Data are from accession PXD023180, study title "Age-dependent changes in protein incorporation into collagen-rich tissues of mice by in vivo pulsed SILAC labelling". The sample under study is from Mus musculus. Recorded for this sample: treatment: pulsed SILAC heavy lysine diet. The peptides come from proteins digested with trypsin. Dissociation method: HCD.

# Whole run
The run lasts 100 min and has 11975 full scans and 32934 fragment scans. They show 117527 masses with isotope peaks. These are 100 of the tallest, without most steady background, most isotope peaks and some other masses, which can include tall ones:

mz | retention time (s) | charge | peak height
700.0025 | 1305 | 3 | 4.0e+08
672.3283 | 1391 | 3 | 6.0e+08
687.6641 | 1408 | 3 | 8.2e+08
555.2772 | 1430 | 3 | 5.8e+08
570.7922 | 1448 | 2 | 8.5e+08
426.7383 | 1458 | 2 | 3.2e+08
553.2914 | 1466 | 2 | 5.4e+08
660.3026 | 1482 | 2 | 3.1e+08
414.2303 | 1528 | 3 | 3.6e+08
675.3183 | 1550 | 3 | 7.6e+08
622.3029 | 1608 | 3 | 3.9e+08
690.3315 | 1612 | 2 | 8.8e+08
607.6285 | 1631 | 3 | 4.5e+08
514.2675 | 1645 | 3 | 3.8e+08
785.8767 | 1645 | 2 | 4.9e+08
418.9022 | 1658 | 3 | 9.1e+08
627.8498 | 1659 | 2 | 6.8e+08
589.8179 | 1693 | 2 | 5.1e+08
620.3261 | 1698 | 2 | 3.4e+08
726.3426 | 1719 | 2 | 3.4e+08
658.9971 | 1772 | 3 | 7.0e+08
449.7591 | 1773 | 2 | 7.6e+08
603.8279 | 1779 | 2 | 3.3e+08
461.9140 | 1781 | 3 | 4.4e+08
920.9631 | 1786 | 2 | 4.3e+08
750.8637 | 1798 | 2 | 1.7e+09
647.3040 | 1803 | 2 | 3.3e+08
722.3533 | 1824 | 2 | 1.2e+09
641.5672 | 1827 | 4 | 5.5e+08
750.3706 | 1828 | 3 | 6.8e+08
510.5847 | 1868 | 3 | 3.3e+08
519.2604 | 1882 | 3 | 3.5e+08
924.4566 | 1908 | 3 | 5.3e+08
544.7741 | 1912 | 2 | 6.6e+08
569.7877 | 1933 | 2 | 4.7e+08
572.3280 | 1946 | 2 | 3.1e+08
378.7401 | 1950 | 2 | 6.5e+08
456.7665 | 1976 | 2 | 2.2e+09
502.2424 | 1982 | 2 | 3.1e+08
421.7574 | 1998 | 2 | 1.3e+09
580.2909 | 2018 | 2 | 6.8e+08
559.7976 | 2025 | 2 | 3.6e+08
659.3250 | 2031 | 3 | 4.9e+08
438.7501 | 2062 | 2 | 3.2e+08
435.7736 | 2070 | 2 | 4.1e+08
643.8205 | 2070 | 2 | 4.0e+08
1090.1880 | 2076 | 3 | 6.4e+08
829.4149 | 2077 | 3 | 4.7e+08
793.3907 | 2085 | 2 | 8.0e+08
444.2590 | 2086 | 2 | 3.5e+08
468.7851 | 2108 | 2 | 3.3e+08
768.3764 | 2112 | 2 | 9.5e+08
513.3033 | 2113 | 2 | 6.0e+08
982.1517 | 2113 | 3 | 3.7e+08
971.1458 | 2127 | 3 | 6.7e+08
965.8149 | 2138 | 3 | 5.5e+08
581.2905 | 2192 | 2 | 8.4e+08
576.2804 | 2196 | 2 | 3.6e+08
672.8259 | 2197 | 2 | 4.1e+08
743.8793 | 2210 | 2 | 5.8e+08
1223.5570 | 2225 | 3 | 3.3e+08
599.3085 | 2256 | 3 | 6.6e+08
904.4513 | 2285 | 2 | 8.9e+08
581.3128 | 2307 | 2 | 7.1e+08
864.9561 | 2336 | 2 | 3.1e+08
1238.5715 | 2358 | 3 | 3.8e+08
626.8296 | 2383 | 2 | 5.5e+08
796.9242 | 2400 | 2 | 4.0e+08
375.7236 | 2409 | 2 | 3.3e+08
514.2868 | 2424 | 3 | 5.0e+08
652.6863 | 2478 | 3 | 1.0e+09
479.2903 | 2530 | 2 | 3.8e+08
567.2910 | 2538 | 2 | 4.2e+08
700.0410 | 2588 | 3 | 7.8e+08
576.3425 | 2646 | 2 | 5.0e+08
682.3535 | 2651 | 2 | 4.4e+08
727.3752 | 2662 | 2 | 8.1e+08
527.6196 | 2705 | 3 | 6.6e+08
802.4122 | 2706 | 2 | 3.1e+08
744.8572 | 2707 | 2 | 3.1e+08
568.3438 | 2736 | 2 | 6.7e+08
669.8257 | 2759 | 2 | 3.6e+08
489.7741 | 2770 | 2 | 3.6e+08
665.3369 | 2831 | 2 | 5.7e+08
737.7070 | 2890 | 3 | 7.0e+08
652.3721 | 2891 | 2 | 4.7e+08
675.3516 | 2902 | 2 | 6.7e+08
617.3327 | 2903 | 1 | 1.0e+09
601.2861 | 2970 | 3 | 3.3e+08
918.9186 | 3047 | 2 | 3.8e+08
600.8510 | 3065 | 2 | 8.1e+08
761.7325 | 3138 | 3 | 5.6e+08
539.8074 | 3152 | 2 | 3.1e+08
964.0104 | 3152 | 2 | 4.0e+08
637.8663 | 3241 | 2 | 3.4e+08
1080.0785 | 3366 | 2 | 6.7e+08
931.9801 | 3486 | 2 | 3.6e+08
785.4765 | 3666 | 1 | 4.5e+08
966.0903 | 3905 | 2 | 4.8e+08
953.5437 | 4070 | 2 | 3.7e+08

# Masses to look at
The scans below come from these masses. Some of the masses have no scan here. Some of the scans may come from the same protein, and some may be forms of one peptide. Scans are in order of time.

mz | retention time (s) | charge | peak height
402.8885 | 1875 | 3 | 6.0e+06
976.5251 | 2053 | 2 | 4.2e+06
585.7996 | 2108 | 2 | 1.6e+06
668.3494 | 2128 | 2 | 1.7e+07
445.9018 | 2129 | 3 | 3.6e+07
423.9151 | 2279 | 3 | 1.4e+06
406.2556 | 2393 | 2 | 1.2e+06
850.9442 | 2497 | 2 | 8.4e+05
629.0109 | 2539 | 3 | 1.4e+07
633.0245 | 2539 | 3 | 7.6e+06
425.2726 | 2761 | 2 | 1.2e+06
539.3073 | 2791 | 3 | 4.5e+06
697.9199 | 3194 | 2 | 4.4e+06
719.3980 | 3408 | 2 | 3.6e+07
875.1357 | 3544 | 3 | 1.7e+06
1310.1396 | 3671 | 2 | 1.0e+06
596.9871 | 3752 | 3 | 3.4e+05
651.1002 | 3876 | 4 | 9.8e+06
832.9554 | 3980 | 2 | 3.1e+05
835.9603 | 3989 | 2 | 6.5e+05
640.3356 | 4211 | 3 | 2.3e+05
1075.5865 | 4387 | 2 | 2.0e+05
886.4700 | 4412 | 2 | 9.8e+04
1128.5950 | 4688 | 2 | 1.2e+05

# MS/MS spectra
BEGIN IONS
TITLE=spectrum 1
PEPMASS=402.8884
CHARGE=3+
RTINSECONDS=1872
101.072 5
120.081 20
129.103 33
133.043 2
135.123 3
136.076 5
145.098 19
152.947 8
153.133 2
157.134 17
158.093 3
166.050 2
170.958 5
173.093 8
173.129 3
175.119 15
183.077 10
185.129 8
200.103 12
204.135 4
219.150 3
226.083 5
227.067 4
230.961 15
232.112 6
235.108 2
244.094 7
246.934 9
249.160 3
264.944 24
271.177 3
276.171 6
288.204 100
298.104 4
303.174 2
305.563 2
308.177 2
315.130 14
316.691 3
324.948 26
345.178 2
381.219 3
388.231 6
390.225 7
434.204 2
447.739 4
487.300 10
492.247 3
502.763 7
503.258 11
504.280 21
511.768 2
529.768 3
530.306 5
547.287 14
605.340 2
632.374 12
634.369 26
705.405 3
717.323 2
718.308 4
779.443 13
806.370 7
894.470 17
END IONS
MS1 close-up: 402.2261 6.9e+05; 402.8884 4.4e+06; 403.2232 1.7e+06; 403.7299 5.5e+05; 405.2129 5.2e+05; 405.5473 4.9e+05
Candidates:
  IAQDFKTDLR 99%
Annotation:
  175.119 y1
  288.204 y2
  504.280 y4
  632.374 y5
  316.691 y5++
  779.443 y6
  390.225 y6++
  894.470 y7
  447.739 y7++
  511.768 y8++
  547.287 y9++
  185.129 b2
  158.093 y1-NH3
  271.177 y2-NH3
  308.177 y5-NH3++
  381.219 y6-H2O++
  502.763 y8-H2O++
  503.258 y8-NH3++
  157.134 a2
  200.103 int AQ
  244.094 int QD
  276.171 int FK
  315.130 int AQD
  345.178 int KTD
  492.247 int DFKT
  101.072 imm(Q)
  120.081 imm(F)

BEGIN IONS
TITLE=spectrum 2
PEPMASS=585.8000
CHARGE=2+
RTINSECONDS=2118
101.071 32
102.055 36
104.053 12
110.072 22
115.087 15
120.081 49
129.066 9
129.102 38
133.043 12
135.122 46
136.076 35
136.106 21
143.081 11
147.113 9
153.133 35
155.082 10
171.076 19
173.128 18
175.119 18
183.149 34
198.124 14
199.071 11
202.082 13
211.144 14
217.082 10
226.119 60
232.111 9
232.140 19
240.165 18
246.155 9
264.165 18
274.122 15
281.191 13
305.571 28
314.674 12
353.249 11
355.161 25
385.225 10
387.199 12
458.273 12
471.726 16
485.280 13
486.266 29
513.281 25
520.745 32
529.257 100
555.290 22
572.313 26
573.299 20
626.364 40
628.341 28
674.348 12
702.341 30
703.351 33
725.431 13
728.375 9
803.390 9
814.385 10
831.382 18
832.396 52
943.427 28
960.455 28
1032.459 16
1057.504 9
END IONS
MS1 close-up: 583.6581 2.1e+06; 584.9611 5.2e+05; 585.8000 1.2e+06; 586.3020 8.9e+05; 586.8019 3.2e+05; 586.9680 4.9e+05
Candidates:
  LPQEMSGFQK(+6) 99%
Annotation:
  153.133 y1
  281.191 y2
  485.280 y4
  572.313 y5
  703.351 y6
  832.396 y7
  960.455 y8
  1057.504 y9
  529.257 y9++
  211.144 b2
  135.122 y1-H2O
  136.106 y1-NH3
  264.165 y2-NH3
  555.290 y5-NH3
  814.385 y7-H2O
  943.427 y8-NH3
  471.726 y8-H2O++
  520.745 y9-NH3++
  183.149 a2
  355.161 int PQE
  101.071 imm(Q)
  102.055 imm(E)
  104.053 imm(M)
  120.081 imm(F)

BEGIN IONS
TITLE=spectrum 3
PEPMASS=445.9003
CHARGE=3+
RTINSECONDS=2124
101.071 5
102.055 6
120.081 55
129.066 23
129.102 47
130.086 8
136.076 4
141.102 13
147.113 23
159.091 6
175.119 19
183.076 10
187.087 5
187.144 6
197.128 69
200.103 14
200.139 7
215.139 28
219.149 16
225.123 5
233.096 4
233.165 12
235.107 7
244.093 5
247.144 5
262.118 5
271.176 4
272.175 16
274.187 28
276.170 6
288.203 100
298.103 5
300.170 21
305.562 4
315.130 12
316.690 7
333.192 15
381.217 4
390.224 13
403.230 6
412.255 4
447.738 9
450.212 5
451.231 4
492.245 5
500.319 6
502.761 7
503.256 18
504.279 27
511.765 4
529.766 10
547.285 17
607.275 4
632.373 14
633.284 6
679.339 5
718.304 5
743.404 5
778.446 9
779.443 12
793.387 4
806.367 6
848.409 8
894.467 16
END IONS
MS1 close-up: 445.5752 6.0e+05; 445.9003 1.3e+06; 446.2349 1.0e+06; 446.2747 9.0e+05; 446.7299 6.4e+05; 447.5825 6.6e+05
Relative to scan 1, this peptide measures about 129.04 Da heavier. Recurring here: that scan's y5, y5++, y6, y6++, y7, y7++, y8++ and y9++.
Candidates:
  EIAQDFKTDLR 99%
Annotation:
  175.119 y1
  288.203 y2
  403.230 y3
  504.279 y4
  632.373 y5
  316.690 y5++
  779.443 y6
  390.224 y6++
  894.467 y7
  447.738 y7++
  511.765 y8++
  547.285 y9++
  271.176 y2-NH3
  381.217 y6-H2O++
  502.761 y8-H2O++
  503.256 y8-NH3++
  225.123 b2-H2O
  102.055 a1
  215.139 a2
  200.103 int AQ
  244.093 int QD
  276.170 int FK
  315.130 int AQD
  492.245 int DFKT
  101.071 imm(Q)
  120.081 imm(F)

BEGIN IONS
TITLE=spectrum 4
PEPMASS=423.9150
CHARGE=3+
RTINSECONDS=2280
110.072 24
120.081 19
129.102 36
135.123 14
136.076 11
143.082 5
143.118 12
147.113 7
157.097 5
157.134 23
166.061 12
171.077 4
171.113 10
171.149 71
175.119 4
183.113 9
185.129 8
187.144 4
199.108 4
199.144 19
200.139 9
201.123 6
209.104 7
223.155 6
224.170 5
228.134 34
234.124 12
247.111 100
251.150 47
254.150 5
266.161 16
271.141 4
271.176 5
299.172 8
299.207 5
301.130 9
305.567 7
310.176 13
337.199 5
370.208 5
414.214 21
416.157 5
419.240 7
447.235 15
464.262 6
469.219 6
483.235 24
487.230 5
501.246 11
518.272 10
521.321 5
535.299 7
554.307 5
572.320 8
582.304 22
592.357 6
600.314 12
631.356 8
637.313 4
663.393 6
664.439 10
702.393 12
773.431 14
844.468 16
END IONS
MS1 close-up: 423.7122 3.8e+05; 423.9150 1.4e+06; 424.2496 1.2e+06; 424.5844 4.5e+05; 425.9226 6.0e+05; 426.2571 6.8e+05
Candidates:
  VVAGVAAALAHKY 99%
Annotation:
  310.176 y2
  447.235 y3
  518.272 y4
  631.356 y5
  702.393 y6
  773.431 y7
  844.468 y8
  199.144 b2
  501.246 y4-NH3
  171.149 a2
  228.134 int VAG
  299.172 int AGVA
  337.199 int AHK
  110.072 imm(H)
  136.076 imm(Y)

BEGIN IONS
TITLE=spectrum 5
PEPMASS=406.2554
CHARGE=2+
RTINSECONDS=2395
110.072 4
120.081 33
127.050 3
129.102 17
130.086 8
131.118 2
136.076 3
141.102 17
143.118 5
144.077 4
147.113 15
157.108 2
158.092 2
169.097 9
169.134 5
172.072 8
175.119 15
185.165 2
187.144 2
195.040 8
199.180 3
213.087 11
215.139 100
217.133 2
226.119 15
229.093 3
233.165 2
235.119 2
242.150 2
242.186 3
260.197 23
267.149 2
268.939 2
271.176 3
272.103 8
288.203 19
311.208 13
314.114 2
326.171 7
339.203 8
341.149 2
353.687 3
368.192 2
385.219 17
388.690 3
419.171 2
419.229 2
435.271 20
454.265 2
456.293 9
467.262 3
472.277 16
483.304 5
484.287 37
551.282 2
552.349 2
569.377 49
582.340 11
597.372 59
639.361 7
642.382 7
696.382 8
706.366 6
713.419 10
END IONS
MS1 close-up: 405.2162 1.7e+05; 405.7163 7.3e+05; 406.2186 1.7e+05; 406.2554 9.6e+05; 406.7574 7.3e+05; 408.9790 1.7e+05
Candidates: unidentified

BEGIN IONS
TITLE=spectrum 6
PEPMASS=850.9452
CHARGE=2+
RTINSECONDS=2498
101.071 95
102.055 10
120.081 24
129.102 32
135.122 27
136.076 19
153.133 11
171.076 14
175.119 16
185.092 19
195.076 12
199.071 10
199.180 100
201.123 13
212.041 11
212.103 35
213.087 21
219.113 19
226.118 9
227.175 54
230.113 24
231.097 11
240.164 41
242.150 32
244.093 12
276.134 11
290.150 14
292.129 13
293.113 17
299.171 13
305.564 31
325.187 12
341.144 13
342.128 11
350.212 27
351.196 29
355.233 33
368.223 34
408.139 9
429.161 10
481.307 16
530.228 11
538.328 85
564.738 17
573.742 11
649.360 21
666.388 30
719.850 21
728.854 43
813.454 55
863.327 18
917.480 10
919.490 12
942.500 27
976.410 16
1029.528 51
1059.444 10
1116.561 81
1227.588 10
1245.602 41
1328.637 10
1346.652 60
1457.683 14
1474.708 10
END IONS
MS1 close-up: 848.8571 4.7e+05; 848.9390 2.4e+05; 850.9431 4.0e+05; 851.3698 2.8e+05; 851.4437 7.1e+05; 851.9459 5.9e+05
Candidates:
  LLQTESSEFQGLQSK(+6) 99%
Annotation:
  153.133 y1
  240.164 y2
  368.223 y3
  481.307 y4
  538.328 y5
  666.388 y6
  813.454 y7
  942.500 y8
  1029.528 y9
  1116.561 y10
  1245.602 y11
  1346.652 y12
  1474.708 y13
  227.175 b2
  355.233 b3
  135.122 y1-H2O
  350.212 y3-H2O
  351.196 y3-NH3
  649.360 y6-NH3
  1227.588 y11-H2O
  1328.637 y12-H2O
  1457.683 y13-NH3
  728.854 y13-H2O++
  199.180 a2
  212.103 int QT-H2O
  213.087 int TE-H2O
  230.113 int QT
  231.097 int TE
  242.150 int LQ
  276.134 int FQ
  299.171 int QGL
  101.071 imm(Q)
  102.055 imm(E)
  120.081 imm(F)

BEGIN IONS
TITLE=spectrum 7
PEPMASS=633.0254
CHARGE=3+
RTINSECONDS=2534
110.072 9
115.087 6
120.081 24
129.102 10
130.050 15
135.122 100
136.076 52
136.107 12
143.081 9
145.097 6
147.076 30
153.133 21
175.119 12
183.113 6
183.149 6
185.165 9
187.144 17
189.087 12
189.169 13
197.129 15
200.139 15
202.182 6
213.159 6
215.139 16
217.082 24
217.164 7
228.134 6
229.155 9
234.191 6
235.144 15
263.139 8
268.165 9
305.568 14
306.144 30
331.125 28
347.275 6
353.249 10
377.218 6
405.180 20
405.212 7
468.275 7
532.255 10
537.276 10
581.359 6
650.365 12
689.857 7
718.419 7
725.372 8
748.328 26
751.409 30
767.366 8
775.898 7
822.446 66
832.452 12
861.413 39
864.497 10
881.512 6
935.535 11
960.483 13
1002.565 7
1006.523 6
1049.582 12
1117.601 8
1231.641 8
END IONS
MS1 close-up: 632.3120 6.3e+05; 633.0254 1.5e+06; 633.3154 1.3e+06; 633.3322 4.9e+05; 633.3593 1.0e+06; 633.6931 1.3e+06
Candidates:
  K(+6)VITAFNDGLNHLDSLK(+6) 99%
Annotation:
  153.133 y1
  353.249 y3
  468.275 y4
  581.359 y5
  718.419 y6
  1002.565 y9
  1117.601 y10
  1231.641 y11
  689.857 y12++
  725.372 y13++
  775.898 y14++
  234.191 b2
  347.275 b3
  135.122 y1-H2O
  136.107 y1-NH3
  217.164 b2-NH3
  110.072 imm(H)
  120.081 imm(F)

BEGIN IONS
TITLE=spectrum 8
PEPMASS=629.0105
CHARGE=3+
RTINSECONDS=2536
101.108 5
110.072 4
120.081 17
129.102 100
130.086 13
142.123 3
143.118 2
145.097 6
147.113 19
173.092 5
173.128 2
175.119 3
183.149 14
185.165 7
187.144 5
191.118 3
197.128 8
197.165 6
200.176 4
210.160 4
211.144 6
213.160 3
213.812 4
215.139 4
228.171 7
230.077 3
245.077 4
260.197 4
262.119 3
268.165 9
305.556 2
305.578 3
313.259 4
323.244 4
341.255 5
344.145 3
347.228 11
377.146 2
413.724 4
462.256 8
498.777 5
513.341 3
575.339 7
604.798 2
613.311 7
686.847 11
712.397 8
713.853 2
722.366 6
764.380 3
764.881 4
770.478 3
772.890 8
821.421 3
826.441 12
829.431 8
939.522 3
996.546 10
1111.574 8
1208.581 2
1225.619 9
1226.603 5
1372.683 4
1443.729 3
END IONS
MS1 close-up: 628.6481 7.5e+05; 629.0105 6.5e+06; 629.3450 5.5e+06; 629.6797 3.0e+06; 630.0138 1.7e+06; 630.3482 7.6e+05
Candidates:
  KVITAFNDGLNHLDSLK 99%
Annotation:
  147.113 y1
  260.197 y2
  347.228 y3
  462.256 y4
  575.339 y5
  712.397 y6
  826.441 y7
  413.724 y7++
  939.522 y8
  996.546 y9
  498.777 y9++
  1111.574 y10
  1225.619 y11
  613.311 y11++
  1372.683 y12
  686.847 y12++
  1443.729 y13
  722.366 y13++
  772.890 y14++
  829.431 y15++
  228.171 b2
  341.255 b3
  513.341 b5
  129.102 y1-H2O
  130.086 y1-NH3
  1208.581 y11-NH3
  604.798 y11-NH3++
  713.853 y13-NH3++
  764.380 y14-NH3++
  210.160 b2-H2O
  211.144 b2-NH3
  323.244 b3-H2O
  101.108 a1
  200.176 a2
  313.259 a3
  145.097 int TA-CO
  173.092 int TA
  185.165 int VI-CO
  187.144 int IT-CO
  197.128 int IT-H2O
  213.160 int VI
  215.139 int IT
  230.077 int ND
  262.119 int FN
  377.146 int FND
  110.072 imm(H)
  120.081 imm(F)
  764.881 y14-NH3++ isotope

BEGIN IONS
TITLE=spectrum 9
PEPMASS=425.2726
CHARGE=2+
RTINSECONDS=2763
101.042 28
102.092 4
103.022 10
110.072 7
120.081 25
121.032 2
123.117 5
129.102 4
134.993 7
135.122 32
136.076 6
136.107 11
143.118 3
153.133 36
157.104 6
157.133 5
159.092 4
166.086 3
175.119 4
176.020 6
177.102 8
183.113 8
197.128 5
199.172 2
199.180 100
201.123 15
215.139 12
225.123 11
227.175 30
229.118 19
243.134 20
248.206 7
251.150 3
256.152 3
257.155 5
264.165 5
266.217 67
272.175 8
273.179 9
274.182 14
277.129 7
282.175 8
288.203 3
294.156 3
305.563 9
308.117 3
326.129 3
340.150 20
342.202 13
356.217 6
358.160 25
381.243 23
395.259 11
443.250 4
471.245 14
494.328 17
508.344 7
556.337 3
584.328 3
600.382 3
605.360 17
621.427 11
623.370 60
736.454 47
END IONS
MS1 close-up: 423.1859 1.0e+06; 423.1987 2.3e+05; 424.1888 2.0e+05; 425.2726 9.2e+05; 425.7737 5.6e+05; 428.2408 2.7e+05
Candidates:
  LLEIDLK(+6) 99%
Annotation:
  153.133 y1
  266.217 y2
  381.243 y3
  494.328 y4
  623.370 y5
  736.454 y6
  227.175 b2
  356.217 b3
  584.328 b5
  135.122 y1-H2O
  136.107 y1-NH3
  248.206 y2-H2O
  605.360 y5-H2O
  199.180 a2
  556.337 a5
  201.123 int ID-CO
  215.139 int LE-CO
  225.123 int LE-H2O
  229.118 int ID
  243.134 int LE
  340.150 int EID-H2O
  342.202 int IDL
  358.160 int EID
  471.245 int LEID

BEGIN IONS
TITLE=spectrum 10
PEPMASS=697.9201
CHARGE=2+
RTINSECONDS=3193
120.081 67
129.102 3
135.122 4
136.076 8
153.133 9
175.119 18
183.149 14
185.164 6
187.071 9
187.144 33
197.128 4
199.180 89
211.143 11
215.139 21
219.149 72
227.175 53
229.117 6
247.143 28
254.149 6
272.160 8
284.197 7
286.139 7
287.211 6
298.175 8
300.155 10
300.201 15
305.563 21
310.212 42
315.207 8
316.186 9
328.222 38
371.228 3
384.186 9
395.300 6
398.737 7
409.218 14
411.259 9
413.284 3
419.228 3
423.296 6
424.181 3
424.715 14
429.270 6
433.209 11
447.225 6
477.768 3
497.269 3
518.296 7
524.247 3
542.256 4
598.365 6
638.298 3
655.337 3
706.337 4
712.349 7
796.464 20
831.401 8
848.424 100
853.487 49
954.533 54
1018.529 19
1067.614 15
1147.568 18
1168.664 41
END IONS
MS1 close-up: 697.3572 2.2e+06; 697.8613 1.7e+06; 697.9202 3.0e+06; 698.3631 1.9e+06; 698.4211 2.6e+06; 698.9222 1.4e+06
Candidates:
  IITLTGPTNAIFK(+6) 99%
Annotation:
  153.133 y1
  300.201 y2
  413.284 y3
  598.365 y5
  796.464 y7
  398.737 y7++
  853.487 y8
  954.533 y9
  477.768 y9++
  1067.614 y10
  1168.664 y11
  227.175 b2
  328.222 b3
  135.122 y1-H2O
  310.212 b3-H2O
  423.296 b4-H2O
  199.180 a2
  187.144 int IT-CO
  197.128 int IT-H2O
  215.139 int IT
  254.149 int LTG-H2O
  272.160 int LTG
  298.175 int TLT-H2O
  316.186 int TLT
  384.186 int PTNA
  429.270 int ITLT
  497.269 int PTNAI
  120.081 imm(F)

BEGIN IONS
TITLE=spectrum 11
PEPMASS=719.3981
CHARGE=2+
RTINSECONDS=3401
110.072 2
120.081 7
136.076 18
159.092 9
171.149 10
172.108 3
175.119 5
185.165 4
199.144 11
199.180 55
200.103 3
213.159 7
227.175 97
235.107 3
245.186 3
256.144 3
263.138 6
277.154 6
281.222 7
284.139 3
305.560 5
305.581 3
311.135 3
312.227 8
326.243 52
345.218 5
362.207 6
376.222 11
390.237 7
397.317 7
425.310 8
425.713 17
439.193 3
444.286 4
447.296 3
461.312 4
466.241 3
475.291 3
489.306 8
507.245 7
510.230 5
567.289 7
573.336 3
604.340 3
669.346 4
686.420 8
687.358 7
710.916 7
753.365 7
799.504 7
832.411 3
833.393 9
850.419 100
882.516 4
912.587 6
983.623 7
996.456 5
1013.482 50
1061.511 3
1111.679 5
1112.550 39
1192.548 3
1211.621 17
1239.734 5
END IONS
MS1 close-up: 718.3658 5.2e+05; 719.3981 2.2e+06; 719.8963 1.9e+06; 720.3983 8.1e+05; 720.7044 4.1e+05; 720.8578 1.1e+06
Candidates:
  LLVVYPWTQRY 99%
Annotation:
  466.241 y3
  567.289 y4
  753.365 y5
  850.419 y6
  425.713 y6++
  1013.482 y7
  507.245 y7++
  1112.550 y8
  1211.621 y9
  227.175 b2
  326.243 b3
  425.310 b4
  832.411 y6-H2O
  833.393 y6-NH3
  996.456 y7-NH3
  199.180 a2
  397.317 a4
  171.149 int VV-CO
  185.165 int LV-CO
  199.144 int VV
  213.159 int LV
  256.144 int PW-CO
  263.138 int VY
  284.139 int PW
  312.227 int LVV
  362.207 int VVY
  475.291 int LVVY
  669.346 int PWTQR
  136.076 imm(Y)
  159.092 imm(W)

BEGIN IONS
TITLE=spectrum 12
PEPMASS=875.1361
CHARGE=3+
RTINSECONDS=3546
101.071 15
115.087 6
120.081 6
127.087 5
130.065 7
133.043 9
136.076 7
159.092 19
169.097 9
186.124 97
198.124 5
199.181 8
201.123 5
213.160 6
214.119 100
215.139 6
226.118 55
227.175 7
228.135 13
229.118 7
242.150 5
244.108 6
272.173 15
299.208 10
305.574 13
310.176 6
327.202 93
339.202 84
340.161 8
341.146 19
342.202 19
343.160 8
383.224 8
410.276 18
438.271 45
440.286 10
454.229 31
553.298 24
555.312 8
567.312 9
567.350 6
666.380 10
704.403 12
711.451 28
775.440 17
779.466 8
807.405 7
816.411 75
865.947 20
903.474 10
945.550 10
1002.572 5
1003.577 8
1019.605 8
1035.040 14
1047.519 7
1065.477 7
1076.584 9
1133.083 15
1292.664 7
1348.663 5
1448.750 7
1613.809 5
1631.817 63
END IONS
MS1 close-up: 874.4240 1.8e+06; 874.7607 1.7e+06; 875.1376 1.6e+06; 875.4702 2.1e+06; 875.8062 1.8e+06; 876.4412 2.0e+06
Candidates:
  NVLLDPQLVPGGGASEMAVAHALTEK(+6) 99%
Annotation:
  383.224 y3
  567.350 y5
  704.403 y6
  775.440 y7
  945.550 y9
  1076.584 y10
  1292.664 y12
  1631.817 y17
  816.411 y17++
  865.947 y18++
  1035.040 y21++
  214.119 b2
  327.202 b3
  440.286 b4
  555.312 b5
  1613.809 y17-H2O
  807.405 y17-H2O++
  310.176 b3-NH3
  186.124 a2
  299.208 a3
  198.124 int PQ-CO
  199.181 int LL-CO
  201.123 int LD-CO
  213.160 int VL
  215.139 int LT
  226.118 int PQ
  227.175 int LL
  229.118 int LD
  242.150 int QL
  339.202 int PQL
  340.161 int PGGGA
  341.146 int DPQ
  342.202 int LLD
  438.271 int PQLV
  454.229 int LDPQ
  101.071 imm(Q)

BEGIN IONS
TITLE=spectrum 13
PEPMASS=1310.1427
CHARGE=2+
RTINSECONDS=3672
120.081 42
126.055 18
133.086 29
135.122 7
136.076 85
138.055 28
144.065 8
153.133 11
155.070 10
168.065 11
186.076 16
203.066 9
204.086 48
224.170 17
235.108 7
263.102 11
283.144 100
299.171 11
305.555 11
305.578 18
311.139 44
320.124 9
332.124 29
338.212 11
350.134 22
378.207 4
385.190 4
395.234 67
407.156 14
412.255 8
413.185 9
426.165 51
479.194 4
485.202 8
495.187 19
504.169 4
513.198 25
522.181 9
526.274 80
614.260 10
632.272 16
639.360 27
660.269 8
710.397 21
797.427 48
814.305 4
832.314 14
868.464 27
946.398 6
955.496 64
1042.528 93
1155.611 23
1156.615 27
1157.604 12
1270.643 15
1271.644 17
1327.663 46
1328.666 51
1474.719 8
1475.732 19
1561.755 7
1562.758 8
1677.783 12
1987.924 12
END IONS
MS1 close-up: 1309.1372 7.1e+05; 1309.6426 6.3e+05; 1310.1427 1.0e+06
Candidates:
  YFDSFGDLSSASAIM(ox)GNAKVKAHGK via the M+2 peak 85%
Annotation:
  1156.615 y11
  311.139 b2
  426.165 b3
  513.198 b4
  660.269 b5
  832.314 b7
  495.187 b4-H2O
  814.305 b7-H2O
  283.144 a2
  485.202 a4
  632.272 a5
  320.124 int FGD
  332.124 int FDS-H2O
  350.134 int FDS
  407.156 int DSFG
  120.081 imm(F)
  136.076 imm(Y)

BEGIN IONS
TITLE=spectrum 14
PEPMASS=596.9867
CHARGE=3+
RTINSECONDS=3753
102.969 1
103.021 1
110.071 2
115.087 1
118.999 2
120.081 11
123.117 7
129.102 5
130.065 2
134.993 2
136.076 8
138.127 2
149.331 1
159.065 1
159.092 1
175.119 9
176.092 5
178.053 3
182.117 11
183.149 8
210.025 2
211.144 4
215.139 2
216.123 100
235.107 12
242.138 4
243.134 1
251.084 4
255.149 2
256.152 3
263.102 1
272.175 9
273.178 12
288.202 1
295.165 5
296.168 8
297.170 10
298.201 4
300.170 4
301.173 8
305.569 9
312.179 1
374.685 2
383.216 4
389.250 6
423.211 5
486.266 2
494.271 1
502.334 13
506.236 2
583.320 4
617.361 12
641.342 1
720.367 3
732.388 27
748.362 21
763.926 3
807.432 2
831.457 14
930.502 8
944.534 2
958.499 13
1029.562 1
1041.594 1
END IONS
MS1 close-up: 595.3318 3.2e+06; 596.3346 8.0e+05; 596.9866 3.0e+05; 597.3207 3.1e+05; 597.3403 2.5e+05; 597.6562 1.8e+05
Candidates:
  DFSRLEPLVDDLTLR 99%
Annotation:
  175.119 y1
  288.202 y2
  389.250 y3
  502.334 y4
  617.361 y5
  732.388 y6
  831.457 y7
  944.534 y8
  1041.594 y9
  763.926 y13++
  263.102 b2
  506.236 b4
  748.362 b6
  374.685 b6++
  423.211 b7++
  958.499 b8
  235.107 a2
  720.367 a6
  930.502 a8
  486.266 int SRLE
  120.081 imm(F)

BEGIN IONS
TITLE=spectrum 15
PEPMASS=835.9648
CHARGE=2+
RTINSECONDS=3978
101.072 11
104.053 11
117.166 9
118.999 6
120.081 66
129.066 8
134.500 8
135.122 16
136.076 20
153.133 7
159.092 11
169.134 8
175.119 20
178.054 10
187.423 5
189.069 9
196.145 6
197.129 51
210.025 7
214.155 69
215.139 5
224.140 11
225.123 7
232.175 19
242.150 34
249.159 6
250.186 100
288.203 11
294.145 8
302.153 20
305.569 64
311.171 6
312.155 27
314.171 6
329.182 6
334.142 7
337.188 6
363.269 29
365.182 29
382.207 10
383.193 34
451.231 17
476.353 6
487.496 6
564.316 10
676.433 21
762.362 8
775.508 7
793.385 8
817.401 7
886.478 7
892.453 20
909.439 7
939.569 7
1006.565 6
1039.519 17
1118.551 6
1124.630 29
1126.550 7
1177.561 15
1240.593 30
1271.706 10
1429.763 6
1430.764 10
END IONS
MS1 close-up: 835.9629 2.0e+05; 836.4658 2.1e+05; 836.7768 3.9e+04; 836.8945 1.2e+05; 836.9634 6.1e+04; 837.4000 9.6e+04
Candidates:
  QLSAFGEYVAEILPK(+6) 90%
Annotation:
  153.133 y1
  250.186 y2
  363.269 y3
  476.353 y4
  676.433 y6
  775.508 y7
  1124.630 y10
  1271.706 y11
  1429.763 y13
  242.150 b2
  329.182 b3
  135.122 y1-H2O
  232.175 y2-H2O
  224.140 b2-H2O
  225.123 b2-NH3
  311.171 b3-H2O
  312.155 b3-NH3
  382.207 b4-H2O
  383.193 b4-NH3
  1177.561 b11-H2O
  101.072 a1
  214.155 a2
  314.171 int AEI
  334.142 int FGE
  120.081 imm(F)
  136.076 imm(Y)
  1430.764 y13 isotope

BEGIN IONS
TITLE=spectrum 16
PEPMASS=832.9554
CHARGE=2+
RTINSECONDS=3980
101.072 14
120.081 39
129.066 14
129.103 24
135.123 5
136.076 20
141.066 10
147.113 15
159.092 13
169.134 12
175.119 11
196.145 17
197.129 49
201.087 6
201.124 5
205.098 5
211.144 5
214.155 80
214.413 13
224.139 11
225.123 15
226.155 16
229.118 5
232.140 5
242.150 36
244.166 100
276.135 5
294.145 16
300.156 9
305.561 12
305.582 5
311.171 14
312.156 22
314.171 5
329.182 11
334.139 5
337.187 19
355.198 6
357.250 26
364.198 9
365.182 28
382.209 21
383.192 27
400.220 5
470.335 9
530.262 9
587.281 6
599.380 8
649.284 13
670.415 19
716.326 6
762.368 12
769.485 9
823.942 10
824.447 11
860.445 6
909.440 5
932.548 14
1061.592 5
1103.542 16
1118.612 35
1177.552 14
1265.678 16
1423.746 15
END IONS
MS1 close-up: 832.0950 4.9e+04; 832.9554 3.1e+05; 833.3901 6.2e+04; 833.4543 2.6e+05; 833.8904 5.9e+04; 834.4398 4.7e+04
Against scan 15, this peptide measures about 6.02 Da lighter. Recurring here: that scan's b2 and b3. Moved by the same mass: that scan's y1 to 147.113, y2 to 244.166, y3 to 357.250, y4 to 470.335, y6 to 670.415.
Candidates:
  QLSAFGEYVAEILPK 90%
Annotation:
  147.113 y1
  244.166 y2
  357.250 y3
  470.335 y4
  599.380 y5
  670.415 y6
  769.485 y7
  932.548 y8
  1061.592 y9
  1118.612 y10
  1265.678 y11
  1423.746 y13
  242.150 b2
  329.182 b3
  400.220 b4
  129.103 y1-H2O
  226.155 y2-H2O
  224.139 b2-H2O
  225.123 b2-NH3
  311.171 b3-H2O
  312.156 b3-NH3
  382.209 b4-H2O
  383.192 b4-NH3
  530.262 b5-NH3
  587.281 b6-NH3
  716.326 b7-NH3
  1177.552 b11-H2O
  101.072 a1
  214.155 a2
  823.942 prec-H2O++
  201.087 int AE
  201.124 int LS
  205.098 int FG
  211.144 int LP
  276.135 int AFG
  300.156 int VAE
  314.171 int AEI
  334.139 int FGE
  120.081 imm(F)
  136.076 imm(Y)
  824.447 prec-H2O++ isotope

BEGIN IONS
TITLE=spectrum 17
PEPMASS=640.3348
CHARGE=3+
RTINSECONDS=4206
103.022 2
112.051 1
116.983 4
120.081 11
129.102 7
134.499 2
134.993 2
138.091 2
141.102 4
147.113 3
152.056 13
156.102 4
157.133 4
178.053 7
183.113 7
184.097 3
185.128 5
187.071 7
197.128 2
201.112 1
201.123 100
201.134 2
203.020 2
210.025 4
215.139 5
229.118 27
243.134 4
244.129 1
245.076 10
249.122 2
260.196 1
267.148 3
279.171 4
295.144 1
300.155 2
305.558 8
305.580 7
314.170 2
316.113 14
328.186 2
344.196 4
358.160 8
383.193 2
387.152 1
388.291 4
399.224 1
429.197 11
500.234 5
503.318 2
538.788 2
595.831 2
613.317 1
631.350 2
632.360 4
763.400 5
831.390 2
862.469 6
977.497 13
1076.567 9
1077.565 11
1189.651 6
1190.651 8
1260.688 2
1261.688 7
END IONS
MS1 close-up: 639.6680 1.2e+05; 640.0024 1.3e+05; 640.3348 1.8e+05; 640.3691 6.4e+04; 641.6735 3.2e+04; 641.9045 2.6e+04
Candidates: unassigned

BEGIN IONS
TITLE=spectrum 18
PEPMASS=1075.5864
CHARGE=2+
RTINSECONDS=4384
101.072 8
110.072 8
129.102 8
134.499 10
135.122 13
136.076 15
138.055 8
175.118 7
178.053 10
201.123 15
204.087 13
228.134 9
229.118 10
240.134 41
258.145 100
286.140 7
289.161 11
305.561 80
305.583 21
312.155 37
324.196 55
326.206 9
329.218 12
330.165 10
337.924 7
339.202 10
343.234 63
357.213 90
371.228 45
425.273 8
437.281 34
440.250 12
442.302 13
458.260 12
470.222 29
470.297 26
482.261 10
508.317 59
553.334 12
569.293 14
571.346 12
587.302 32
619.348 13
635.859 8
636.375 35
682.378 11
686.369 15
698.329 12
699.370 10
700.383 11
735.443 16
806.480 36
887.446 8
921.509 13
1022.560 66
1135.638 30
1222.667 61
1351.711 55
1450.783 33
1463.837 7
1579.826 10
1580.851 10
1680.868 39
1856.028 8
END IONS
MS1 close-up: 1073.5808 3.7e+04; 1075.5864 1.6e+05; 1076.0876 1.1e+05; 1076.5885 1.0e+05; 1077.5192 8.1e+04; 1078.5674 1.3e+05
Candidates:
  ISGLVTEVESLTDAVQALGNK(+6) 99%
Annotation:
  324.196 y3
  437.281 y4
  508.317 y5
  636.375 y6
  735.443 y7
  806.480 y8
  921.509 y9
  1022.560 y10
  1135.638 y11
  1222.667 y12
  1351.711 y13
  1450.783 y14
  1579.826 y15
  1680.868 y16
  201.123 b2
  258.145 b3
  371.228 b4
  470.297 b5
  571.346 b6
  700.383 b7
  135.122 y1-H2O
  619.348 y6-NH3
  240.134 b3-H2O
  553.334 b6-H2O
  682.378 b7-H2O
  343.234 a4
  442.302 a5
  228.134 int VQ
  229.118 int EV
  286.140 int DAV
  312.155 int VTE-H2O
  330.165 int VTE
  357.213 int SGLV
  101.072 imm(Q)

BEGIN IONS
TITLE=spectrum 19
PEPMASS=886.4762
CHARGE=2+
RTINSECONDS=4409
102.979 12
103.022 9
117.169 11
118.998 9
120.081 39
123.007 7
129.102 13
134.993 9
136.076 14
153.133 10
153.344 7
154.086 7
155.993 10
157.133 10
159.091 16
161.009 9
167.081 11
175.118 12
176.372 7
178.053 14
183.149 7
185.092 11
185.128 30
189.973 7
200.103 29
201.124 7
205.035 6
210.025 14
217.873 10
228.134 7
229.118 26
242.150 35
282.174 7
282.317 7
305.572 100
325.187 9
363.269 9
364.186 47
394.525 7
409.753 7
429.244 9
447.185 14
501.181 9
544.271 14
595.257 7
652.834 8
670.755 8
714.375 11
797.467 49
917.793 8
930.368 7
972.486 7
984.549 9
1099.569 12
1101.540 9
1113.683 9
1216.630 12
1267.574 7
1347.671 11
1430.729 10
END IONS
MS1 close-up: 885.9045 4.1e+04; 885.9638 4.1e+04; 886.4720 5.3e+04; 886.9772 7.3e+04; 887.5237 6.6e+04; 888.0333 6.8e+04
Candidates: unknown

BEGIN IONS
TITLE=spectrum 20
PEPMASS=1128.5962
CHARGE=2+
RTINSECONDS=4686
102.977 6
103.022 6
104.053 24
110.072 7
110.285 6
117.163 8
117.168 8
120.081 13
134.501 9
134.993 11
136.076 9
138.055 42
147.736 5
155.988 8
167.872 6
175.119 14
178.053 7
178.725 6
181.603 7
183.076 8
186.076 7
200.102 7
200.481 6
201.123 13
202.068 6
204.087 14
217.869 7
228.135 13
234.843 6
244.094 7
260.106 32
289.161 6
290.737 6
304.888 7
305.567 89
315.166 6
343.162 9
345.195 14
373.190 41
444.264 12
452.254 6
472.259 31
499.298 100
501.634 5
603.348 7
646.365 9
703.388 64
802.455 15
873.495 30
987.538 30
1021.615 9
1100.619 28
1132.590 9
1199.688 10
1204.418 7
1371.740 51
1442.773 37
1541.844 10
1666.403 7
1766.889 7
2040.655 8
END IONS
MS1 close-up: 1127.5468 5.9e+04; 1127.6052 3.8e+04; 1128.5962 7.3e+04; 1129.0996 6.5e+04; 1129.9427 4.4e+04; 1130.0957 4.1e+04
Candidates:
  GAMLVQDVAGDVLNAVGFPLNR 99%
Annotation:
  175.119 y1
  289.161 y2
  499.298 y4
  646.365 y5
  703.388 y6
  802.455 y7
  873.495 y8
  987.538 y9
  1100.619 y10
  1199.688 y11
  1371.740 y13
  1442.773 y14
  1541.844 y15
  260.106 b3
  373.190 b4
  472.259 b5
  345.195 a4
  444.264 a5
  228.135 int VQ
  244.094 int QD
  343.162 int VQD
  104.053 imm(M)
  120.081 imm(F)

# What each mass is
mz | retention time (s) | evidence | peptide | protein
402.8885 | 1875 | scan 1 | IAQDFKTDLR | H3-3a (or a close relative)
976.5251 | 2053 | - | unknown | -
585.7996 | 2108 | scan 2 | LPQEMSGFQK(+6) | Cr1l
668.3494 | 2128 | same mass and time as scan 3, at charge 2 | EIAQDFKTDLR | H3-3a (or a close relative)
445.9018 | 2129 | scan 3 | EIAQDFKTDLR | H3-3a (or a close relative)
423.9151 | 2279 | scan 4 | VVAGVAAALAHKY | Hbb-bs
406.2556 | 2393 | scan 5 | unknown | -
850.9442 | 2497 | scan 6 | LLQTESSEFQGLQSK(+6) | Ikbip (or a close relative)
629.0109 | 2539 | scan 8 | KVITAFNDGLNHLDSLK | Hbb-bs
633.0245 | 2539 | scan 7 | K(+6)VITAFNDGLNHLDSLK(+6) | Hbb-bs
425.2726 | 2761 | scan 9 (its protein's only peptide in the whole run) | LLEIDLK(+6) | Srsf6 (rests on one peptide)
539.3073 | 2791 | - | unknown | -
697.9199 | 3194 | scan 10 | IITLTGPTNAIFK(+6) | Pcbp1
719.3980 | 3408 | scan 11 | LLVVYPWTQRY | Hbb-bs (or a close relative)
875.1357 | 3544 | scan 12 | NVLLDPQLVPGGGASEMAVAHALTEK(+6) | Cct3
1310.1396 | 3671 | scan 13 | YFDSFGDLSSASAIM(ox)GNAKVKAHGK via the M+2 peak | Hbb-bs
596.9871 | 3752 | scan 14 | DFSRLEPLVDDLTLR | Ikbip
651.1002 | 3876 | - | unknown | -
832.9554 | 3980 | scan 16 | QLSAFGEYVAEILPK | Ndufs3
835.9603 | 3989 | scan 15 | QLSAFGEYVAEILPK(+6) | Ndufs3
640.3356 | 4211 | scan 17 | unknown | -
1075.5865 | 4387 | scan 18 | ISGLVTEVESLTDAVQALGNK(+6) | Ikbip
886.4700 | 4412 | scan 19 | unknown | -
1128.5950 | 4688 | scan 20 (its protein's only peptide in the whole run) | GAMLVQDVAGDVLNAVGFPLNR | Uncharacterized protein (Q9D927) (rests on one peptide)

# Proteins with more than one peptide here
- Scans 1 and 3: 2 peptides of Histone H3.3 (H3-3a, P84244). These scans cover residues 74-84 of its 136 residues. Each could also come from a close relative.
- Scans 4, 7, 8, 11 and 13: 4 peptides of Beta-globin (Hbb-bs, A8DUK4). These scans cover residues 32-83 and 134-146 of its 147 residues. 1 of the peptides could also come from a close relative.
- Scans 6, 14 and 18: 3 peptides of Isoform 2 of Inhibitor of nuclear factor kappa-B kinase-interacting protein (Ikbip, Q9DBZ1-2). These scans cover residues 75-89, 179-199 and 287-301 of its 345 residues. 1 of the peptides could also come from a close relative.